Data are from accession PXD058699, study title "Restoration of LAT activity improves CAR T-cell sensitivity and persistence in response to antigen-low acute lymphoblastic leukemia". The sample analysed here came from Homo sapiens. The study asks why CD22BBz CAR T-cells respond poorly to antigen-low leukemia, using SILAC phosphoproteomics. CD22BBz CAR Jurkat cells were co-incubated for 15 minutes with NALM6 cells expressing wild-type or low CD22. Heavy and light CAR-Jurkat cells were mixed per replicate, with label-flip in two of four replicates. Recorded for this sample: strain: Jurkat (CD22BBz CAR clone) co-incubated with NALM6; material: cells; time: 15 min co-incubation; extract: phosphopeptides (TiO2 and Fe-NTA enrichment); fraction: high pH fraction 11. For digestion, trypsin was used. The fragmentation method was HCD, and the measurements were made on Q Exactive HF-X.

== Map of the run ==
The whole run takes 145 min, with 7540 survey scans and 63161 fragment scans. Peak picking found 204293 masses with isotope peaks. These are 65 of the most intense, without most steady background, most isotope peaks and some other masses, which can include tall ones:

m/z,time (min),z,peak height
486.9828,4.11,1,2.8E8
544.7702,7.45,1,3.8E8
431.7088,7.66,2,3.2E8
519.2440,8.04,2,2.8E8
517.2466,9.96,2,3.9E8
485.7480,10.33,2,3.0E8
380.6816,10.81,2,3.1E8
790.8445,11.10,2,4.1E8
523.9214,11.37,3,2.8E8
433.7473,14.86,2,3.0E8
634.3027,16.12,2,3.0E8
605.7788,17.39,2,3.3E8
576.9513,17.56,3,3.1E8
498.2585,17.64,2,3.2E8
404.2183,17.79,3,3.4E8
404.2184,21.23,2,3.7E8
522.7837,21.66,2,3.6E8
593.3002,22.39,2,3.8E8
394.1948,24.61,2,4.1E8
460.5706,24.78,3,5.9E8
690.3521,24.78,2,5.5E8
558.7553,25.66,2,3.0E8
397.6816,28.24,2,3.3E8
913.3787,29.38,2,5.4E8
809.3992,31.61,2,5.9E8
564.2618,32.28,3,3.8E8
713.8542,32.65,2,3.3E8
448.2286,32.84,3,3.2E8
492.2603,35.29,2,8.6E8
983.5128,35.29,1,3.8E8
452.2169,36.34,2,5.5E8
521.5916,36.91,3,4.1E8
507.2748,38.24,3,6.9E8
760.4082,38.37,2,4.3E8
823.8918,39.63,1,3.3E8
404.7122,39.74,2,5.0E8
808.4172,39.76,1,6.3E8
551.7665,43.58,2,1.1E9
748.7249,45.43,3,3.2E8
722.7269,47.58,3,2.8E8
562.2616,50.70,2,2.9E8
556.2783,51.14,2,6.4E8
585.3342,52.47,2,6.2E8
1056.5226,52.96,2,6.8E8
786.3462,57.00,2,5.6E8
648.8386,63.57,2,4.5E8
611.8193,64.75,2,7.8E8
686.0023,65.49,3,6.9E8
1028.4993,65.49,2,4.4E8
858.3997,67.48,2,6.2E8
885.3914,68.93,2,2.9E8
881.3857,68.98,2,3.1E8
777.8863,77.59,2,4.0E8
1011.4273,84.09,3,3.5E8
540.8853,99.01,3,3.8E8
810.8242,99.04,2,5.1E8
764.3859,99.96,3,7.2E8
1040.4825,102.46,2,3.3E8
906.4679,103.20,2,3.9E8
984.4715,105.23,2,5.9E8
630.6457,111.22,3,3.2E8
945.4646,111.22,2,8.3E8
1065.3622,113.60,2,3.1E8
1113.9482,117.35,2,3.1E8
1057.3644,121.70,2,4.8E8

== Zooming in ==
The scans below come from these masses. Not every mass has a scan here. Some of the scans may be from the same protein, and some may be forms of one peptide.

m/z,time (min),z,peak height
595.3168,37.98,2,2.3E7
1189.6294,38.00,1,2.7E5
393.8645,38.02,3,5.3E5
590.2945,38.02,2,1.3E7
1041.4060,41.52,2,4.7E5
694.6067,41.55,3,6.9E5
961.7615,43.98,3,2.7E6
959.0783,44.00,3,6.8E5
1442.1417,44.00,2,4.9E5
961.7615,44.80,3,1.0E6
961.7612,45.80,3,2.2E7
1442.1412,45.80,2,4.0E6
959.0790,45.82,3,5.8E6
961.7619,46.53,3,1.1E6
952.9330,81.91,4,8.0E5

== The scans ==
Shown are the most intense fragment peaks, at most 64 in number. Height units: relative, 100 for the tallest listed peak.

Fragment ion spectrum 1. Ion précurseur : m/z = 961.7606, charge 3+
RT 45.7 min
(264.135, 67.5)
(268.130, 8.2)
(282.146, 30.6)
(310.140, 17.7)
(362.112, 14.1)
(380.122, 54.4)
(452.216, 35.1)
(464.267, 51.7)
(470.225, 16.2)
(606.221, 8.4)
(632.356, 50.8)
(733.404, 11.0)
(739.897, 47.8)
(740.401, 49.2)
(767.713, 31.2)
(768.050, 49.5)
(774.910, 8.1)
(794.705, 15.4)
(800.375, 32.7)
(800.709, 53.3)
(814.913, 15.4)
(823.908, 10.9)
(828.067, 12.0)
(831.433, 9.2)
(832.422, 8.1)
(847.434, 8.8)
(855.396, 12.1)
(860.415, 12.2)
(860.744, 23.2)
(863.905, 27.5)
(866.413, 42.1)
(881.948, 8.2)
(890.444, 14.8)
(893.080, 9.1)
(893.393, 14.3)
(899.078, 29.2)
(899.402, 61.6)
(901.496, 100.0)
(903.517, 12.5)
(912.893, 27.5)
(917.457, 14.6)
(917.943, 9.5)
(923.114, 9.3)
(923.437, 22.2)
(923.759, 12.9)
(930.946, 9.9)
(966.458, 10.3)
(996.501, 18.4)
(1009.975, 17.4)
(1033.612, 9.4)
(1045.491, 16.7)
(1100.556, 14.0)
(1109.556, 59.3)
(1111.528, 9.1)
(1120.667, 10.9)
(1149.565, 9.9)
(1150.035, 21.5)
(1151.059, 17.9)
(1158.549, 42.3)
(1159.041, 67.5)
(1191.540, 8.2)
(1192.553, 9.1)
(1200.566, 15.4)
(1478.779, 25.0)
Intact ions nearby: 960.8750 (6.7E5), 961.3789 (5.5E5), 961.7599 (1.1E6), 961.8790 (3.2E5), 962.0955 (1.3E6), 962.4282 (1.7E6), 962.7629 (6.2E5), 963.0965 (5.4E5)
Fragment annotation:
- y9, 901.496
- y22++ isotope, 1159.041
- y22-H3PO4++, 1109.556
- y4, 464.267
- y6, 632.356
- y14++ isotope, 740.401
- y14++, 739.897
- y22++, 1158.549
- y14, 1478.779
- y22-NH3++, 1150.035
- y20-H3PO4++, 996.501
- y19++, 1009.975
- y20++, 1045.491
- b5-H3PO4, 470.225
- y7, 733.404
- y18++, 966.458
- y17++, 930.946
- y10, 1033.612
- y16-H3PO4++, 831.433
- b3-H3PO4, 268.130
- y17-H3PO4++, 881.948
Sequence: TS(ph)PTTPEASATNS(ph)PC(cam)TSK(+4)PATPAPSEK(+4)
Certainty: low, 50%
Other possibilities: TSPTT(ph)PEASATNS(ph)PC(cam)TSK(+4)PATPAPSEK(+4) (very low, 20%); TS(ph)PTTPEASAT(ph)NSPC(cam)TSK(+4)PATPAPSEK(+4) (very low, 10%); T(ph)SPTTPEASATNS(ph)PC(cam)TSK(+4)PATPAPSEK(+4) (very low, 5%)
Localization is not certain.

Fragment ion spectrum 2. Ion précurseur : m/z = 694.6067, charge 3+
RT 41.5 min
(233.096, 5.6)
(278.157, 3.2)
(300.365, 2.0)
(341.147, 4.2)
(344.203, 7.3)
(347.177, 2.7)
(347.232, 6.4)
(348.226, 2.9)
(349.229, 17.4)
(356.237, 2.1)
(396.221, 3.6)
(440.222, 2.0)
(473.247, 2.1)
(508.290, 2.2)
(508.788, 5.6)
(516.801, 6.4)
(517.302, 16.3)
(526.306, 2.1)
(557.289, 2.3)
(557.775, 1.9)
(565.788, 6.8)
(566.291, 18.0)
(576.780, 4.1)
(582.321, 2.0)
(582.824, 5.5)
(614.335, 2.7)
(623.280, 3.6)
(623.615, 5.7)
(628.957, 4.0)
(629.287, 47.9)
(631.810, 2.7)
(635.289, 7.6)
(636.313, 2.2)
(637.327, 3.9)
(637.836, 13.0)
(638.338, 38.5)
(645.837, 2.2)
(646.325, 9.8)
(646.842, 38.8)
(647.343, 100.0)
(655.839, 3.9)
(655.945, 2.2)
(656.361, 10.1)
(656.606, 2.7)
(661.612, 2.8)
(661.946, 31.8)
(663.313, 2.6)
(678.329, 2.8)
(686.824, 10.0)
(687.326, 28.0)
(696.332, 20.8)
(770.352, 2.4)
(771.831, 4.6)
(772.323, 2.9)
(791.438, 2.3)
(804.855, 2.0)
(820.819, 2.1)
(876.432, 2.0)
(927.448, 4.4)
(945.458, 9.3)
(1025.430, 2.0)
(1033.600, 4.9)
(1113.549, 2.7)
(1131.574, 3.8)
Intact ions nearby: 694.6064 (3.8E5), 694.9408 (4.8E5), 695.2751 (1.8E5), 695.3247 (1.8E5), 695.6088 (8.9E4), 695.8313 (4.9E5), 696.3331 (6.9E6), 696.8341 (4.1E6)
Fragment annotation:
- precursor-H3PO4+++, 661.946
- y2, 344.203
- y9-H3PO4++, 576.780
- b2, 278.157
- b3-H3PO4, 347.177
- y12-H3PO4++, 770.352
- y3, 473.247
- b13-H3PO4++, 820.819
- y6++, 440.222
Sequence: R(+6)DS(ph)EEEFGS(ph)ER(+6)DEYR(+6)
Certainty: fairly high, 85%
Other possibilities: none

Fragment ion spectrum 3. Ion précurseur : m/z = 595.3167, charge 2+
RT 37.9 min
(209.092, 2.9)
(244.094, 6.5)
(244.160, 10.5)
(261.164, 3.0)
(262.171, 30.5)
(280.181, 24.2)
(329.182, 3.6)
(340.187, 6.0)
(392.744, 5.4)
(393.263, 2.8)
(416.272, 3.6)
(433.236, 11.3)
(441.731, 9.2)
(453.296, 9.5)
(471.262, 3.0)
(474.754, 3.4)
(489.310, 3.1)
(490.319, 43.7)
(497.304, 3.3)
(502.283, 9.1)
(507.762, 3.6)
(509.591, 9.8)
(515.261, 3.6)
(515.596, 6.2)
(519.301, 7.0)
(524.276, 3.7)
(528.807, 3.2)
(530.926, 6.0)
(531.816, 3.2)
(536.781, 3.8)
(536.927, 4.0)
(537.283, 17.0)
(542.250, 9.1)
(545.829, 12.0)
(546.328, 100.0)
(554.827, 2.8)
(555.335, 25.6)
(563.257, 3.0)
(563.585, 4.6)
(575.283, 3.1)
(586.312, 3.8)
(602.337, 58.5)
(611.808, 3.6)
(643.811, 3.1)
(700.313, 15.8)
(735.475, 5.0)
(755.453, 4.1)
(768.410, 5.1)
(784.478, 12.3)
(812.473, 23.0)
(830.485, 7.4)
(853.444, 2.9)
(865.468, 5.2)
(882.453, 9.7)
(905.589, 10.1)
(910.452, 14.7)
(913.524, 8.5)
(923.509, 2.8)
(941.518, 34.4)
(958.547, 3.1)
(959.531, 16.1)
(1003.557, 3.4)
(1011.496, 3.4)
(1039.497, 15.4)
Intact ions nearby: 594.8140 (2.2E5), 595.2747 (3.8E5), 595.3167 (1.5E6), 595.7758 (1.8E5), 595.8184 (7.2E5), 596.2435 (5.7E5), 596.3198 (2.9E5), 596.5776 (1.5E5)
Fragment annotation:
- precursor-H3PO4++, 546.328
- b6-H3PO4, 602.337
- y4, 490.319
- b9-H3PO4, 941.518
- y2-H2O, 262.171
- y2, 280.181
- b8-H3PO4, 812.473
- b6, 700.313
- b9, 1039.497
- b8, 910.452
- y8-H3PO4, 905.589
- a8, 882.453
- y8-H3PO4++, 453.296
- y8++, 502.283
- b5, 519.301
- b3, 244.094
- internal PLE, 340.187
- y6-H3PO4, 735.475
- precursor-H2O++, 586.312
- y8, 1003.557
- a9, 1011.496
- b9-H3PO4++, 471.262
- y3, 393.263
Sequence: GEGIR(+6)T(ph)PLEK(+4)
Certainty: high, 99%
Other possibilities: none

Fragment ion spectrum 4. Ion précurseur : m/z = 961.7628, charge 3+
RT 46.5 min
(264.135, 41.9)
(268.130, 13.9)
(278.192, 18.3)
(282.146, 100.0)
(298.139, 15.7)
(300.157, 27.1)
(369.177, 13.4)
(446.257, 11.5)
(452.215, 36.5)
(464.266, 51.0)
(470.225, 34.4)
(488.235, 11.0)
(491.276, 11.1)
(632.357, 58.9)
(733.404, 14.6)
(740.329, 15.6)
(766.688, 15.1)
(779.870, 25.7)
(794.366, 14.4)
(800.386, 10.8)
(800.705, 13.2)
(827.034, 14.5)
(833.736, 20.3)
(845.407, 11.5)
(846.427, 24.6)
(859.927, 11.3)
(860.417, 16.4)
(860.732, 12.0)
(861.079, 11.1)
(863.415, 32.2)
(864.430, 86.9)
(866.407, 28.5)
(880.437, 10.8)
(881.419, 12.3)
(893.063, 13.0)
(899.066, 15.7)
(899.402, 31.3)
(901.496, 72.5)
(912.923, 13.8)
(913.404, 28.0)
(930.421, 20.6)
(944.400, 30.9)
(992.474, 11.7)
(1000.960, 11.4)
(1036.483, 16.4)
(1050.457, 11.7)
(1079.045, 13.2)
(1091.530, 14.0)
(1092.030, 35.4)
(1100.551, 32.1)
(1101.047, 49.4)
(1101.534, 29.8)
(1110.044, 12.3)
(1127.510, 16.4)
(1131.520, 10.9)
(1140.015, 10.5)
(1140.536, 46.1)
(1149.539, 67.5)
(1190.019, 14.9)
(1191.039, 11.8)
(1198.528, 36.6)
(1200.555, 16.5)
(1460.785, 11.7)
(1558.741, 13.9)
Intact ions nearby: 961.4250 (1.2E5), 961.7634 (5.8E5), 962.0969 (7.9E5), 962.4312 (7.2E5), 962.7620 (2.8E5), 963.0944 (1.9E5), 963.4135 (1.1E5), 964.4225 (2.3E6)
Fragment annotation:
- internal PTT-H2O, 282.146
- y9, 901.496
- y22-H3PO4++, 1149.539
- y6, 632.357
- y4, 464.266
- y22++, 1198.528
- b5-H2O, 470.225
- y25+++ isotope, 899.402
- internal PTT, 300.157
- y14++, 779.870
- y20-H3PO4++, 1036.483
- internal PEA, 298.139
- y25+++, 899.066
- y22-NH3++, 1190.019
- y7, 733.404
- b3-H2O, 268.130
- y14, 1558.741
- b4-H2O, 369.177
- y14-H3PO4, 1460.785
- y4-H2O, 446.257
- y19-H3PO4++, 1000.960
- b5, 488.235
Sequence: TSPTTPEASATNS(ph)PC(cam)TS(ph)K(+4)PATPAPSEK(+4)
Certainty: very low, 35%
Other possibilities: TSPTTPEASATNS(ph)PC(cam)T(ph)SK(+4)PATPAPSEK(+4) (very low, 20%); TSPTTPEAS(ph)ATNSPC(cam)TS(ph)K(+4)PATPAPSEK(+4) (very low, 15%); TSPTTPEAS(ph)ATNSPC(cam)T(ph)SK(+4)PATPAPSEK(+4) (very low, 10%)
Localization is not certain.

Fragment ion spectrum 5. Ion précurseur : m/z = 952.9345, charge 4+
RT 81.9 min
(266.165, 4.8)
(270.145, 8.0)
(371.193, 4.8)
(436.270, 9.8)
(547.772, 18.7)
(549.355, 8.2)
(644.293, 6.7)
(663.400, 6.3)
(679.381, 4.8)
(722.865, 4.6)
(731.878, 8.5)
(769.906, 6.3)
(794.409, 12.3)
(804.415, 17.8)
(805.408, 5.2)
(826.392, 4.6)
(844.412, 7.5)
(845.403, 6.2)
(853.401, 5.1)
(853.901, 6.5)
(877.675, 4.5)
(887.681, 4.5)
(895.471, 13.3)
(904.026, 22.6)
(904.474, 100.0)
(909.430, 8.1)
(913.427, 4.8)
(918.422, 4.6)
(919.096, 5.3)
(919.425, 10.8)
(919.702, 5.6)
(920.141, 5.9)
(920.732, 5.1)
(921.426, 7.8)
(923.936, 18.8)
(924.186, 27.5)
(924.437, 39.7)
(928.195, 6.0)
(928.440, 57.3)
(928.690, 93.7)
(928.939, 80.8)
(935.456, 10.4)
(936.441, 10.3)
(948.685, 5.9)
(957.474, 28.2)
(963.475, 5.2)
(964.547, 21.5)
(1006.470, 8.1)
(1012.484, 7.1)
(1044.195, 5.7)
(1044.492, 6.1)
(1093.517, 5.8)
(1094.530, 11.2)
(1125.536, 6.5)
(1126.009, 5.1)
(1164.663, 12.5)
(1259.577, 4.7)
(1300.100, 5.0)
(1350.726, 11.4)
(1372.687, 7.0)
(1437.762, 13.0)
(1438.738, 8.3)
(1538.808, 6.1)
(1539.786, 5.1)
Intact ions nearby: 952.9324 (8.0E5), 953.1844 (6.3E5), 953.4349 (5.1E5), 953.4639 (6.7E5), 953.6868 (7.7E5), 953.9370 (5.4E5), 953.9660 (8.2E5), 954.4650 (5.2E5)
Fragment annotation:
- precursor-H3PO4++++ isotope, 928.690
- precursor-H3PO4++++ 2nd isotope, 928.939
- precursor-H3PO4++++, 928.440
- y8, 957.474
- y9++, 547.772
- y7, 794.409
- y9, 1094.530
- y13-H3PO4++, 731.878
- y15-H3PO4++, 853.901
- precursor-NH3++++, 948.685
- y6, 679.381
- y16-H3PO4++, 918.422
Sequence: FGTEELFK(+4)DENEGENK(+4)EEDSS(ph)VIHYDNEAIAR(+6)
Certainty: very low, 30%
Other possibilities: FGTEELFK(+4)DENEGENK(+4)EEDS(ph)SVIHYDNEAIAR(+6) (very low, 25%)
Localization is not certain.

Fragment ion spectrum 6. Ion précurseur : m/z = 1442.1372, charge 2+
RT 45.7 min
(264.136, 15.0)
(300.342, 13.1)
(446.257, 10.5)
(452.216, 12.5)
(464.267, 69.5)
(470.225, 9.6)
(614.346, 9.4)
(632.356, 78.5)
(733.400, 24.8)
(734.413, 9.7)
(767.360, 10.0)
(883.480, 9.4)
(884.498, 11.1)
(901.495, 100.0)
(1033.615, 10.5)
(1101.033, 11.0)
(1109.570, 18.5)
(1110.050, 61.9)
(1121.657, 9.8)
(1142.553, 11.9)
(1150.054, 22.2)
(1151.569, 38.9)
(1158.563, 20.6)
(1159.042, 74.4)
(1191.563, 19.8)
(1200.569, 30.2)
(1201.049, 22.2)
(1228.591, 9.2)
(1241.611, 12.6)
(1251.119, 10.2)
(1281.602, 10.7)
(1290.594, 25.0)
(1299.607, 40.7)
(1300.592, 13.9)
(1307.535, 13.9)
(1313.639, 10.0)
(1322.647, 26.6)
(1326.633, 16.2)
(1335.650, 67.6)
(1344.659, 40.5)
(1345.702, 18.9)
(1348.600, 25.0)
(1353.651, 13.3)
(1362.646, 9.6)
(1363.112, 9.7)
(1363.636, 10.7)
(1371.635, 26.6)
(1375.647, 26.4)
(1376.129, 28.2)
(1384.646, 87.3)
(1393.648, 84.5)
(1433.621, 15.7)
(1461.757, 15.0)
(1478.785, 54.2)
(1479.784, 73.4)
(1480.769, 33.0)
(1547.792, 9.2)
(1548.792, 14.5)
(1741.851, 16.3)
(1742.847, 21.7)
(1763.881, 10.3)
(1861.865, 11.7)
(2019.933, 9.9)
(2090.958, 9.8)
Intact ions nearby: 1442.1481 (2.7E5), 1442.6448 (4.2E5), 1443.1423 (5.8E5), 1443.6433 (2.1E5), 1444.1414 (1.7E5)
Fragment annotation:
- y9, 901.495
- y6, 632.356
- y14 isotope, 1479.784
- y4, 464.267
- y14, 1478.785
- y25-NH3++, 1299.607
- y7, 733.400
- precursor-NH3++, 1433.621
- y14-NH3, 1461.757
- y15-H3PO4 isotope, 1548.792
- y4-H2O, 446.257
- y10, 1033.615
- b8-H3PO4, 767.360
- b5-H3PO4, 470.225
- y6-H2O, 614.346
- y9-H2O, 883.480
- y15-H3PO4, 1547.792
Sequence: TS(ph)PTTPEASATNS(ph)PC(cam)TSK(+4)PATPAPSEK(+4)
Certainty: very low, 25%
Other possibilities: T(ph)SPTTPEASATNS(ph)PC(cam)TSK(+4)PATPAPSEK(+4) (very low, 20%); TSPTT(ph)PEASATNS(ph)PC(cam)TSK(+4)PATPAPSEK(+4) (very low, 10%); TSPT(ph)TPEASATNS(ph)PC(cam)TSK(+4)PATPAPSEK(+4) (very low, 10%)
Localization is not certain.

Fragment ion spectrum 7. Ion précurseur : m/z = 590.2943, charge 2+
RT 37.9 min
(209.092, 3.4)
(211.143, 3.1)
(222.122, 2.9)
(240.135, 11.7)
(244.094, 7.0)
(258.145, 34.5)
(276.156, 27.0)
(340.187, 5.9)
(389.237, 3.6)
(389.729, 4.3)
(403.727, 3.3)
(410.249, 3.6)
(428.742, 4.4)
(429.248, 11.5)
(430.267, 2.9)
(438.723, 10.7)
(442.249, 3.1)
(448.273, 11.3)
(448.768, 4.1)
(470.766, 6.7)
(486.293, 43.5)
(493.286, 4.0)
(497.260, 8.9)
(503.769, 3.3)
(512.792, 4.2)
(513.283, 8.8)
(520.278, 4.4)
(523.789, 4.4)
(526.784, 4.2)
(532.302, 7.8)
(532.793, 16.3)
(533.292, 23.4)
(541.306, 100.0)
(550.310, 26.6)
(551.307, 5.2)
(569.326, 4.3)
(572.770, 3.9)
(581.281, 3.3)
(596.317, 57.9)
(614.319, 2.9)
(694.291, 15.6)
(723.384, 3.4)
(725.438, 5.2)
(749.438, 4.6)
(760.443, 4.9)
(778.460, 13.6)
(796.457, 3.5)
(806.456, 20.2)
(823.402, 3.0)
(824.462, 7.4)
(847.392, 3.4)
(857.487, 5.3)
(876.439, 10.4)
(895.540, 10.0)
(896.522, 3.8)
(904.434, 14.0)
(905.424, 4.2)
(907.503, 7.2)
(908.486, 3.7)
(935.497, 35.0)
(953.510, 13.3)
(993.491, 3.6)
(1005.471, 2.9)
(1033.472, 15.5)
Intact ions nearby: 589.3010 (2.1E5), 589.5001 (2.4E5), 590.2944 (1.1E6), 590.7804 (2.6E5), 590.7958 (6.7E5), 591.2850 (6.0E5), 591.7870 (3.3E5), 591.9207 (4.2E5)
Fragment annotation:
- precursor-H3PO4++, 541.306
- b6-H3PO4, 596.317
- y4, 486.293
- b9-H3PO4, 935.497
- y2-H2O, 258.145
- y2, 276.156
- b8-H3PO4, 806.456
- b6, 694.291
- b9, 1033.472
- b8, 904.434
- y8-H3PO4++, 448.273
- a8, 876.439
- y8-H3PO4, 895.540
- y8++, 497.260
- b5, 513.283
- b3, 244.094
- internal PLE, 340.187
- y6-H3PO4, 725.438
- y5-H3PO4, 569.326
- y9-H3PO4++, 512.792
- y3, 389.237
- precursor-H2O++, 581.281
- b8-H3PO4++, 403.727
- internal PL, 211.143
- y6, 823.402
Sequence: GEGIRT(ph)PLEK
Certainty: high, 99%
Other possibilities: none

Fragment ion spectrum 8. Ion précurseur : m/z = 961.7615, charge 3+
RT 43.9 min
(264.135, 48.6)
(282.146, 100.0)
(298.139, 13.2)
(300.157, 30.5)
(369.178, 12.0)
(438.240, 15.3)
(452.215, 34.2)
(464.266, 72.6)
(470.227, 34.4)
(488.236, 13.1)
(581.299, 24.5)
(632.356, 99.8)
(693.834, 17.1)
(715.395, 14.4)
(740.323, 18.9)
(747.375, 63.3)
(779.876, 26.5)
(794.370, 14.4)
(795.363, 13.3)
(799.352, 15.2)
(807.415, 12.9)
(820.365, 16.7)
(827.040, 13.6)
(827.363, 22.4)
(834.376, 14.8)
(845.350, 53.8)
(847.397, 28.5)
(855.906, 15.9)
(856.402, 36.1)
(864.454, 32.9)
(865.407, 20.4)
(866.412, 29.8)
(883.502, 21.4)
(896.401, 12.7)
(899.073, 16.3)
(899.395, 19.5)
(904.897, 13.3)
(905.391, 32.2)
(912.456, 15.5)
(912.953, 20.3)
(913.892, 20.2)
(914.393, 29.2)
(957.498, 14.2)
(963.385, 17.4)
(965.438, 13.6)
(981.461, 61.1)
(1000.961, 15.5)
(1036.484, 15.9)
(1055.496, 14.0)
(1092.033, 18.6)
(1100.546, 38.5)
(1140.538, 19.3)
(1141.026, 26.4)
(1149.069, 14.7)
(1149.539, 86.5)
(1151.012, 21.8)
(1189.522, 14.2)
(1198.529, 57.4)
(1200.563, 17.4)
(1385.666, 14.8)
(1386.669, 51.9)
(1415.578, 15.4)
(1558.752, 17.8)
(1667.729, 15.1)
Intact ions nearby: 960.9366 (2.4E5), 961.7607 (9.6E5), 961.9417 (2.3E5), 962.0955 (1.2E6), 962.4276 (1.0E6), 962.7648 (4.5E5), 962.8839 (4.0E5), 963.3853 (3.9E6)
Fragment annotation:
- internal PTT-H2O, 282.146
- y6, 632.356
- y22-H3PO4++, 1149.539
- y4, 464.266
- y9, 981.461
- y22++, 1198.529
- b5-H2O, 470.227
- internal PTT, 300.157
- y14++, 779.876
- y14, 1558.752
- y25+++, 899.073
- y20-H3PO4++, 1036.484
- y19-H3PO4++, 1000.961
- y7-H3PO4, 715.395
- y22-H2O++, 1189.522
- y7-H2O, 795.363
- internal PEA, 298.139
- b5, 488.236
- b4-H2O, 369.178
Sequence: TSPTTPEASATNS(ph)PC(cam)TSK(+4)PAT(ph)PAPSEK(+4)
Certainty: low, 60%
Other possibilities: TSPTTPEAS(ph)ATNSPC(cam)TSK(+4)PAT(ph)PAPSEK(+4) (very low, 20%); TSPTTPEASAT(ph)NSPC(cam)TSK(+4)PAT(ph)PAPSEK(+4) (very low, 10%)
Localization is not certain.

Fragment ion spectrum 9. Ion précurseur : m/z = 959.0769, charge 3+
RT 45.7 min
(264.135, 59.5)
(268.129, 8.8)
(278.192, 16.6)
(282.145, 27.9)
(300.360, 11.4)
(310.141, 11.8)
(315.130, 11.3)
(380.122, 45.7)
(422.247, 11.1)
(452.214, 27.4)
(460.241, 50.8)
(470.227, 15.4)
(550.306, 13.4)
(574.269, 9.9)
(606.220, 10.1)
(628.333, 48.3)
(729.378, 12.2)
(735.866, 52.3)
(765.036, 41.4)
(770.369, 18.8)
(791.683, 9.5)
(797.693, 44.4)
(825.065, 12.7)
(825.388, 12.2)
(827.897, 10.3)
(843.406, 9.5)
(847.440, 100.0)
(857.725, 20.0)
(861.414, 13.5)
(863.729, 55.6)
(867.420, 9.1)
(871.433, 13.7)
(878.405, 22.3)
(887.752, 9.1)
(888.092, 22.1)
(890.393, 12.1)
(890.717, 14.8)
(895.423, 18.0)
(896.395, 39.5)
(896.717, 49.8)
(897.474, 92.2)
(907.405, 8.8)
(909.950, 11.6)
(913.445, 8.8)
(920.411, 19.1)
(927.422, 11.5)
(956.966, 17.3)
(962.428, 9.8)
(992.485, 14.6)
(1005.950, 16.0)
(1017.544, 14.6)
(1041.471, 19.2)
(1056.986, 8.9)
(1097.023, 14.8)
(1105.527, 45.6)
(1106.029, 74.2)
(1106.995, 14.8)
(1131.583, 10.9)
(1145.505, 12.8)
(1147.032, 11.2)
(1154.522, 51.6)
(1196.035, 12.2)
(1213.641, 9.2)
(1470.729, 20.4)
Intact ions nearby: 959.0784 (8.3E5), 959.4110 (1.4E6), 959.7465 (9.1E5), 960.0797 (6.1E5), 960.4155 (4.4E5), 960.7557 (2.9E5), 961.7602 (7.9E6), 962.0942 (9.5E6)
Fragment annotation:
- y9, 897.474
- y22-H3PO4++ isotope, 1106.029
- y14++, 735.866
- y22++, 1154.522
- y4, 460.241
- y6, 628.333
- internal PTT(ph), 380.122
- y22-H3PO4++, 1105.527
- y14, 1470.729
- y20++, 1041.471
- y15-H3PO4++, 770.369
- y19-H3PO4++, 956.966
- y19++, 1005.950
- b5-H3PO4, 470.227
- y20-H3PO4++, 992.485
- y22-H2O++, 1145.505
- y7, 729.378
- y23-H3PO4++, 1196.035
- internal PTT(ph)PE, 606.220
- internal PC(cam)TSK, 574.269
- y18++, 962.428
- y12, 1213.641
- y21-H3PO4++, 1056.986
- y18-H3PO4++, 913.445
- b3-H2O, 268.129
Sequence: TSPTT(ph)PEASATNS(ph)PC(cam)TSKPATPAPSEK
Certainty: low, 60%
Other possibilities: TS(ph)PTTPEASATNS(ph)PC(cam)TSKPATPAPSEK (very low, 25%); TSPTT(ph)PEASAT(ph)NSPC(cam)TSKPATPAPSEK (very low, 5%)
Localization is not certain.

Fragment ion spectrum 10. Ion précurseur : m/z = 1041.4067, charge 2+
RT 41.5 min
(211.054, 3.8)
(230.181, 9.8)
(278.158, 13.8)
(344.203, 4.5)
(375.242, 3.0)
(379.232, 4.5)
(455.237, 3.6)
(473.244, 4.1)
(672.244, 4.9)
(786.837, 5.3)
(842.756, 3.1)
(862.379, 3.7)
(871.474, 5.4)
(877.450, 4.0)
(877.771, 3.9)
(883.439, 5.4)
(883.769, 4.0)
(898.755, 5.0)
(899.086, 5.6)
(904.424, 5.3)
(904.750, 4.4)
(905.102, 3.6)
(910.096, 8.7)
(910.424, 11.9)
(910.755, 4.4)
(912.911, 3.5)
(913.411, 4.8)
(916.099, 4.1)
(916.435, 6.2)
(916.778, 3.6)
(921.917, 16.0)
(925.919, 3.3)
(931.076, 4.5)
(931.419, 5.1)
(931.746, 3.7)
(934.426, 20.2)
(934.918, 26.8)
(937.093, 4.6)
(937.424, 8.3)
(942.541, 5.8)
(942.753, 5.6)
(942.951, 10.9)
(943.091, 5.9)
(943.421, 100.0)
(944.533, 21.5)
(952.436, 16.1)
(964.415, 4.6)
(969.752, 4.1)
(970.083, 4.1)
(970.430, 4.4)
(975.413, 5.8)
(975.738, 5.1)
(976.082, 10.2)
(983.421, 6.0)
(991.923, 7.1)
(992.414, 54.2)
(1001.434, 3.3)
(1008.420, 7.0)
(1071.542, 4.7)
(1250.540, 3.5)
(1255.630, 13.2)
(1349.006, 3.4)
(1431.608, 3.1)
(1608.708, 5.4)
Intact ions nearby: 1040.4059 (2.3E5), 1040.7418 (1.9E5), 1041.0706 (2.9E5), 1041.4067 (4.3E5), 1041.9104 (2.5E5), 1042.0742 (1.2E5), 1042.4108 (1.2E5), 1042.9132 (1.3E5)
The same neutral mass as scan 2, at another charge and at about the same time. Shared peaks include scan 2's b2, y2 and y3.
Fragment annotation:
- precursor-H3PO4++, 992.414
- b2, 278.158
- y2, 344.203
- y3, 473.244
- y3-H2O, 455.237
- y9, 1250.540
Sequence: R(+6)DS(ph)EEEFGS(ph)ER(+6)DEYR(+6)
Certainty: low, 55%
Other possibilities: none

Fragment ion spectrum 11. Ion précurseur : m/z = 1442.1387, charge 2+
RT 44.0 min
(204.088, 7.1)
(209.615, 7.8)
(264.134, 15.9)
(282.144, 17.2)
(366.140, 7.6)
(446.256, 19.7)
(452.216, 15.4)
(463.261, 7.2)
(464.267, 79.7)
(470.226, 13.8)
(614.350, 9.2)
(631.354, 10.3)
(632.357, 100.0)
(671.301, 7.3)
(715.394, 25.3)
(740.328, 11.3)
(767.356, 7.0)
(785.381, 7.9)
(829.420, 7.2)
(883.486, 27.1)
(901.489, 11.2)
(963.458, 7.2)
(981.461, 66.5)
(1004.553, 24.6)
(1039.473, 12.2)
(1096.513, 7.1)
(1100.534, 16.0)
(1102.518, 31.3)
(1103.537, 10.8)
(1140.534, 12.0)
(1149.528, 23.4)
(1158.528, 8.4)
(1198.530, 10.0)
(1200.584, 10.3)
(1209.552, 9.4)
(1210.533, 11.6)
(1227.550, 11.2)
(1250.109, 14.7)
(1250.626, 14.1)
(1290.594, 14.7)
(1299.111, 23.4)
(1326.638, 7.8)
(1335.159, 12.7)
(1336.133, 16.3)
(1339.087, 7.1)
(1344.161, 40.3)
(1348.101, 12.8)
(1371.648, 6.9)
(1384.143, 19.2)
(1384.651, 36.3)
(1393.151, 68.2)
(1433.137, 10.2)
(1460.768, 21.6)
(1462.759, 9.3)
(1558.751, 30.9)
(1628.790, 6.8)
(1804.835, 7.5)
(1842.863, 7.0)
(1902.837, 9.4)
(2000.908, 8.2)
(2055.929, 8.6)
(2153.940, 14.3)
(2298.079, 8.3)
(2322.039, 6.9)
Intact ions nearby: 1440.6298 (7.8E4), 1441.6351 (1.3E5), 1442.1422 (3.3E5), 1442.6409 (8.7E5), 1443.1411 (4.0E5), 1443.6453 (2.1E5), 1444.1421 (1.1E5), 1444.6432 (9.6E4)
Fragment annotation:
- y6, 632.357
- y4, 464.267
- precursor-H3PO4++, 1393.151
- y9, 981.461
- y14, 1558.751
- y9-H3PO4, 883.486
- y7-H3PO4, 715.394
- y22-H3PO4++, 1149.528
- y25-H3PO4++, 1299.111
- y14-H3PO4, 1460.768
- y4-H2O, 446.256
- y24-H2O++, 1290.594
- b21-H3PO4, 2153.940
- b5-H2O, 470.226
- y25++, 1348.101
- b12-H2O, 1140.534
- b23++, 1210.533
- b13-H3PO4, 1227.550
- precursor-H2O++, 1433.137
- y22++, 1198.530
- b18, 1902.837
- y6-H2O, 614.350
- b12, 1158.528
- y22-H3PO4, 2298.079
- y19-H3PO4, 2000.908
- b8, 785.381
- b18-H3PO4, 1804.835
- y9-H2O, 963.458
- y25-H2O++, 1339.087
- b8-H2O, 767.356
- y17-H3PO4, 1842.863
- b23-H3PO4, 2322.039
Sequence: TSPTTPEASATNS(ph)PC(cam)TSK(+4)PAT(ph)PAPSEK(+4)
Certainty: fairly high, 90%
Other possibilities: none

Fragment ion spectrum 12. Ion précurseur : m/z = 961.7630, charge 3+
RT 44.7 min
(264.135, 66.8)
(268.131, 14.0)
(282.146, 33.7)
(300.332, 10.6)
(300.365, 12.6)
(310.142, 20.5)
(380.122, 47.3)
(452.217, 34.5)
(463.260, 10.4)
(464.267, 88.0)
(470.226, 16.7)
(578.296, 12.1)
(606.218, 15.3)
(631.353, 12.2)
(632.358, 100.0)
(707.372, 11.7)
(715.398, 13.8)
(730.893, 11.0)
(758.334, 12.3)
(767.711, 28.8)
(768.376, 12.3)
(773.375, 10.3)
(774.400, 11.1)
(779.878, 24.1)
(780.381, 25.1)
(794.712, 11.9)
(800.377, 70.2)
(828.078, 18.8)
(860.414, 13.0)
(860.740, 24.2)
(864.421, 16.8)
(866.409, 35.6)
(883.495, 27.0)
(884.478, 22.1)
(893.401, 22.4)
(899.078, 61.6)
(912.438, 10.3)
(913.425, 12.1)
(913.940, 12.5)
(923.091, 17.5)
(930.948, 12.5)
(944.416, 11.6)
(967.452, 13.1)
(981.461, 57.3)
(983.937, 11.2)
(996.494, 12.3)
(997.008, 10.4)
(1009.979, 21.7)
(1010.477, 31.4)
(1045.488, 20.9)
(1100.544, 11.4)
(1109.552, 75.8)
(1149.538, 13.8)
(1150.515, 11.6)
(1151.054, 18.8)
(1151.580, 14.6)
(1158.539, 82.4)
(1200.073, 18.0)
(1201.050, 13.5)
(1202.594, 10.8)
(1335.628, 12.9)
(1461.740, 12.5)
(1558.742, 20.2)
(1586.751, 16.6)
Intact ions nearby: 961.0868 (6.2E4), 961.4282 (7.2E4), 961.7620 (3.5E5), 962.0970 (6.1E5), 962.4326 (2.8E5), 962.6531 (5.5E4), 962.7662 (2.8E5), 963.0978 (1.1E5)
The same neutral mass as scan 11, at another charge. A modification may sit on another residue here, which would move the fragments between the two sites. Shared peaks include that scan's y4, y6, y9 and y14.
Fragment annotation:
- y6, 632.358
- y4, 464.267
- y22++, 1158.539
- y22-H3PO4++, 1109.552
- y9, 981.461
- y19++ isotope, 1010.477
- y14++ isotope, 780.381
- y14++, 779.878
- y19++, 1009.979
- y20++, 1045.488
- y14, 1558.742
- b5-H3PO4, 470.226
- b3-H3PO4, 268.131
- y7-H3PO4, 715.398
- y22-H2O++, 1149.538
- internal PC(cam)TSK(+4), 578.296
- y15-H3PO4++, 774.400
- y14-H3PO4++, 730.893
Sequence: TS(ph)PTTPEASATNSPC(cam)TSK(+4)PAT(ph)PAPSEK(+4)
Certainty: low, 60%
Other possibilities: TSPTT(ph)PEASATNSPC(cam)TSK(+4)PAT(ph)PAPSEK(+4) (very low, 25%); T(ph)SPTTPEASATNSPC(cam)TSK(+4)PAT(ph)PAPSEK(+4) (very low, 5%)
Localization is not certain.

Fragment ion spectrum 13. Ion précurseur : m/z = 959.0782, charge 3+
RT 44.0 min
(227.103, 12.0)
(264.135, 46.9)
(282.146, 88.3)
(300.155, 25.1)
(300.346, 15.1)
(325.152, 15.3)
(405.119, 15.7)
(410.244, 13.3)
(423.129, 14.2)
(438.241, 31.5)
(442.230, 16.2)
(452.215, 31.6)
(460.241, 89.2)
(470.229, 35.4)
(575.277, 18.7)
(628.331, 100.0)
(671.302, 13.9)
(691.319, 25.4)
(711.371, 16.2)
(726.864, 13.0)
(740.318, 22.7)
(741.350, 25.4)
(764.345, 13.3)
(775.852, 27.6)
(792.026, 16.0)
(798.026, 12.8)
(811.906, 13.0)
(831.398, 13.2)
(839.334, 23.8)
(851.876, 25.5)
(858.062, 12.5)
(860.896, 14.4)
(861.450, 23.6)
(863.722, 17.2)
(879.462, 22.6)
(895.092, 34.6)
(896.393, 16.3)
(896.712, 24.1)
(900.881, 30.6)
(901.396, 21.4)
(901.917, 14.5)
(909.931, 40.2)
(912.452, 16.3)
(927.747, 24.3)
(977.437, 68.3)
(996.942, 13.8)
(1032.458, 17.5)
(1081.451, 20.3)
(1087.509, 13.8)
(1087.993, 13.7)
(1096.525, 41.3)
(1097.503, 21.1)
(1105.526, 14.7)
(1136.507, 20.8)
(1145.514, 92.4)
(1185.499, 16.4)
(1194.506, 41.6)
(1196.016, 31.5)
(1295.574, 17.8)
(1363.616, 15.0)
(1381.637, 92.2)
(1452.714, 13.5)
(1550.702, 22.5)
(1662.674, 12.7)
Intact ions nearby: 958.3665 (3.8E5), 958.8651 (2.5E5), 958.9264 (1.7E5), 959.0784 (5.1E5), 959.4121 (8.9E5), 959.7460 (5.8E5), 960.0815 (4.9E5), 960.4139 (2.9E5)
Fragment annotation:
- y6, 628.331
- y22-H3PO4++, 1145.514
- y4, 460.241
- internal PTT-H2O, 282.146
- y9, 977.437
- y22++, 1194.506
- b5-H2O, 470.229
- y14++, 775.852
- internal PTT, 300.155
- y9-H3PO4, 879.462
- y14, 1550.702
- y20++, 1081.451
- y20-H3PO4++, 1032.458
- y22-H2O++, 1185.499
- y4-H2O, 442.230
- y7-H3PO4, 711.371
- y10, 1105.526
- y19-H3PO4++, 996.942
- y14-H3PO4, 1452.714
- y14-H3PO4++, 726.864
Sequence: TSPTTPEASATNS(ph)PC(cam)TSKPAT(ph)PAPSEK
Certainty: low, 60%
Other possibilities: TSPTTPEAS(ph)ATNSPC(cam)TSKPAT(ph)PAPSEK (very low, 20%); TSPTTPEASAT(ph)NSPC(cam)TSKPAT(ph)PAPSEK (very low, 10%)
Localization is not certain.

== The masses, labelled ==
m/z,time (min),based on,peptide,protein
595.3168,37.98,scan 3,GEGIR(+6)T(ph)PLEK(+4),CHD3
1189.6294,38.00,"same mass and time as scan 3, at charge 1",GEGIR(+6)T(ph)PLEK(+4),CHD3
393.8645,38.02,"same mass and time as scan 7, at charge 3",GEGIRT(ph)PLEK,CHD3
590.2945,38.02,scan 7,GEGIRT(ph)PLEK,CHD3
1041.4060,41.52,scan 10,R(+6)DS(ph)EEEFGS(ph)ER(+6)DEYR(+6) (uncertain),"CHD3, if the peptide is right"
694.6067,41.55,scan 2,R(+6)DS(ph)EEEFGS(ph)ER(+6)DEYR(+6),CHD3
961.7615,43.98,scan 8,TSPTTPEASATNS(ph)PC(cam)TSK(+4)PAT(ph)PAPSEK(+4) (site uncertain),CHD3
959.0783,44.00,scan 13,TSPTTPEASATNS(ph)PC(cam)TSKPAT(ph)PAPSEK (site uncertain),CHD3
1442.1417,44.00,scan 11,TSPTTPEASATNS(ph)PC(cam)TSK(+4)PAT(ph)PAPSEK(+4),CHD3
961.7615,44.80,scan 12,TS(ph)PTTPEASATNSPC(cam)TSK(+4)PAT(ph)PAPSEK(+4) (site uncertain),CHD3
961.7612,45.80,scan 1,TS(ph)PTTPEASATNS(ph)PC(cam)TSK(+4)PATPAPSEK(+4) (site uncertain),CHD3
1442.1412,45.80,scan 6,TS(ph)PTTPEASATNS(ph)PC(cam)TSK(+4)PATPAPSEK(+4) (only a guess),"CHD3, if the peptide is right"
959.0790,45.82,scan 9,TSPTT(ph)PEASATNS(ph)PC(cam)TSKPATPAPSEK (site uncertain),CHD3
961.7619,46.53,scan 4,TSPTTPEASATNS(ph)PC(cam)TS(ph)K(+4)PATPAPSEK(+4) (only a guess),"CHD3, if the peptide is right"
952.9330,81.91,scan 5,FGTEELFK(+4)DENEGENK(+4)EEDSS(ph)VIHYDNEAIAR(+6) (only a guess),"CHD3, if the peptide is right"

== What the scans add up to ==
- Scans 1, 2, 3, 7, 8, 9, 11, 12 and 13: 3 peptides of Chromodomain-helicase-DNA-binding protein 3 (CHD3, Q12873). These scans cover residues 71-85 and 1537-1573 of its 2000 residues. Scans 4, 5, 6 and 10 may belong here too.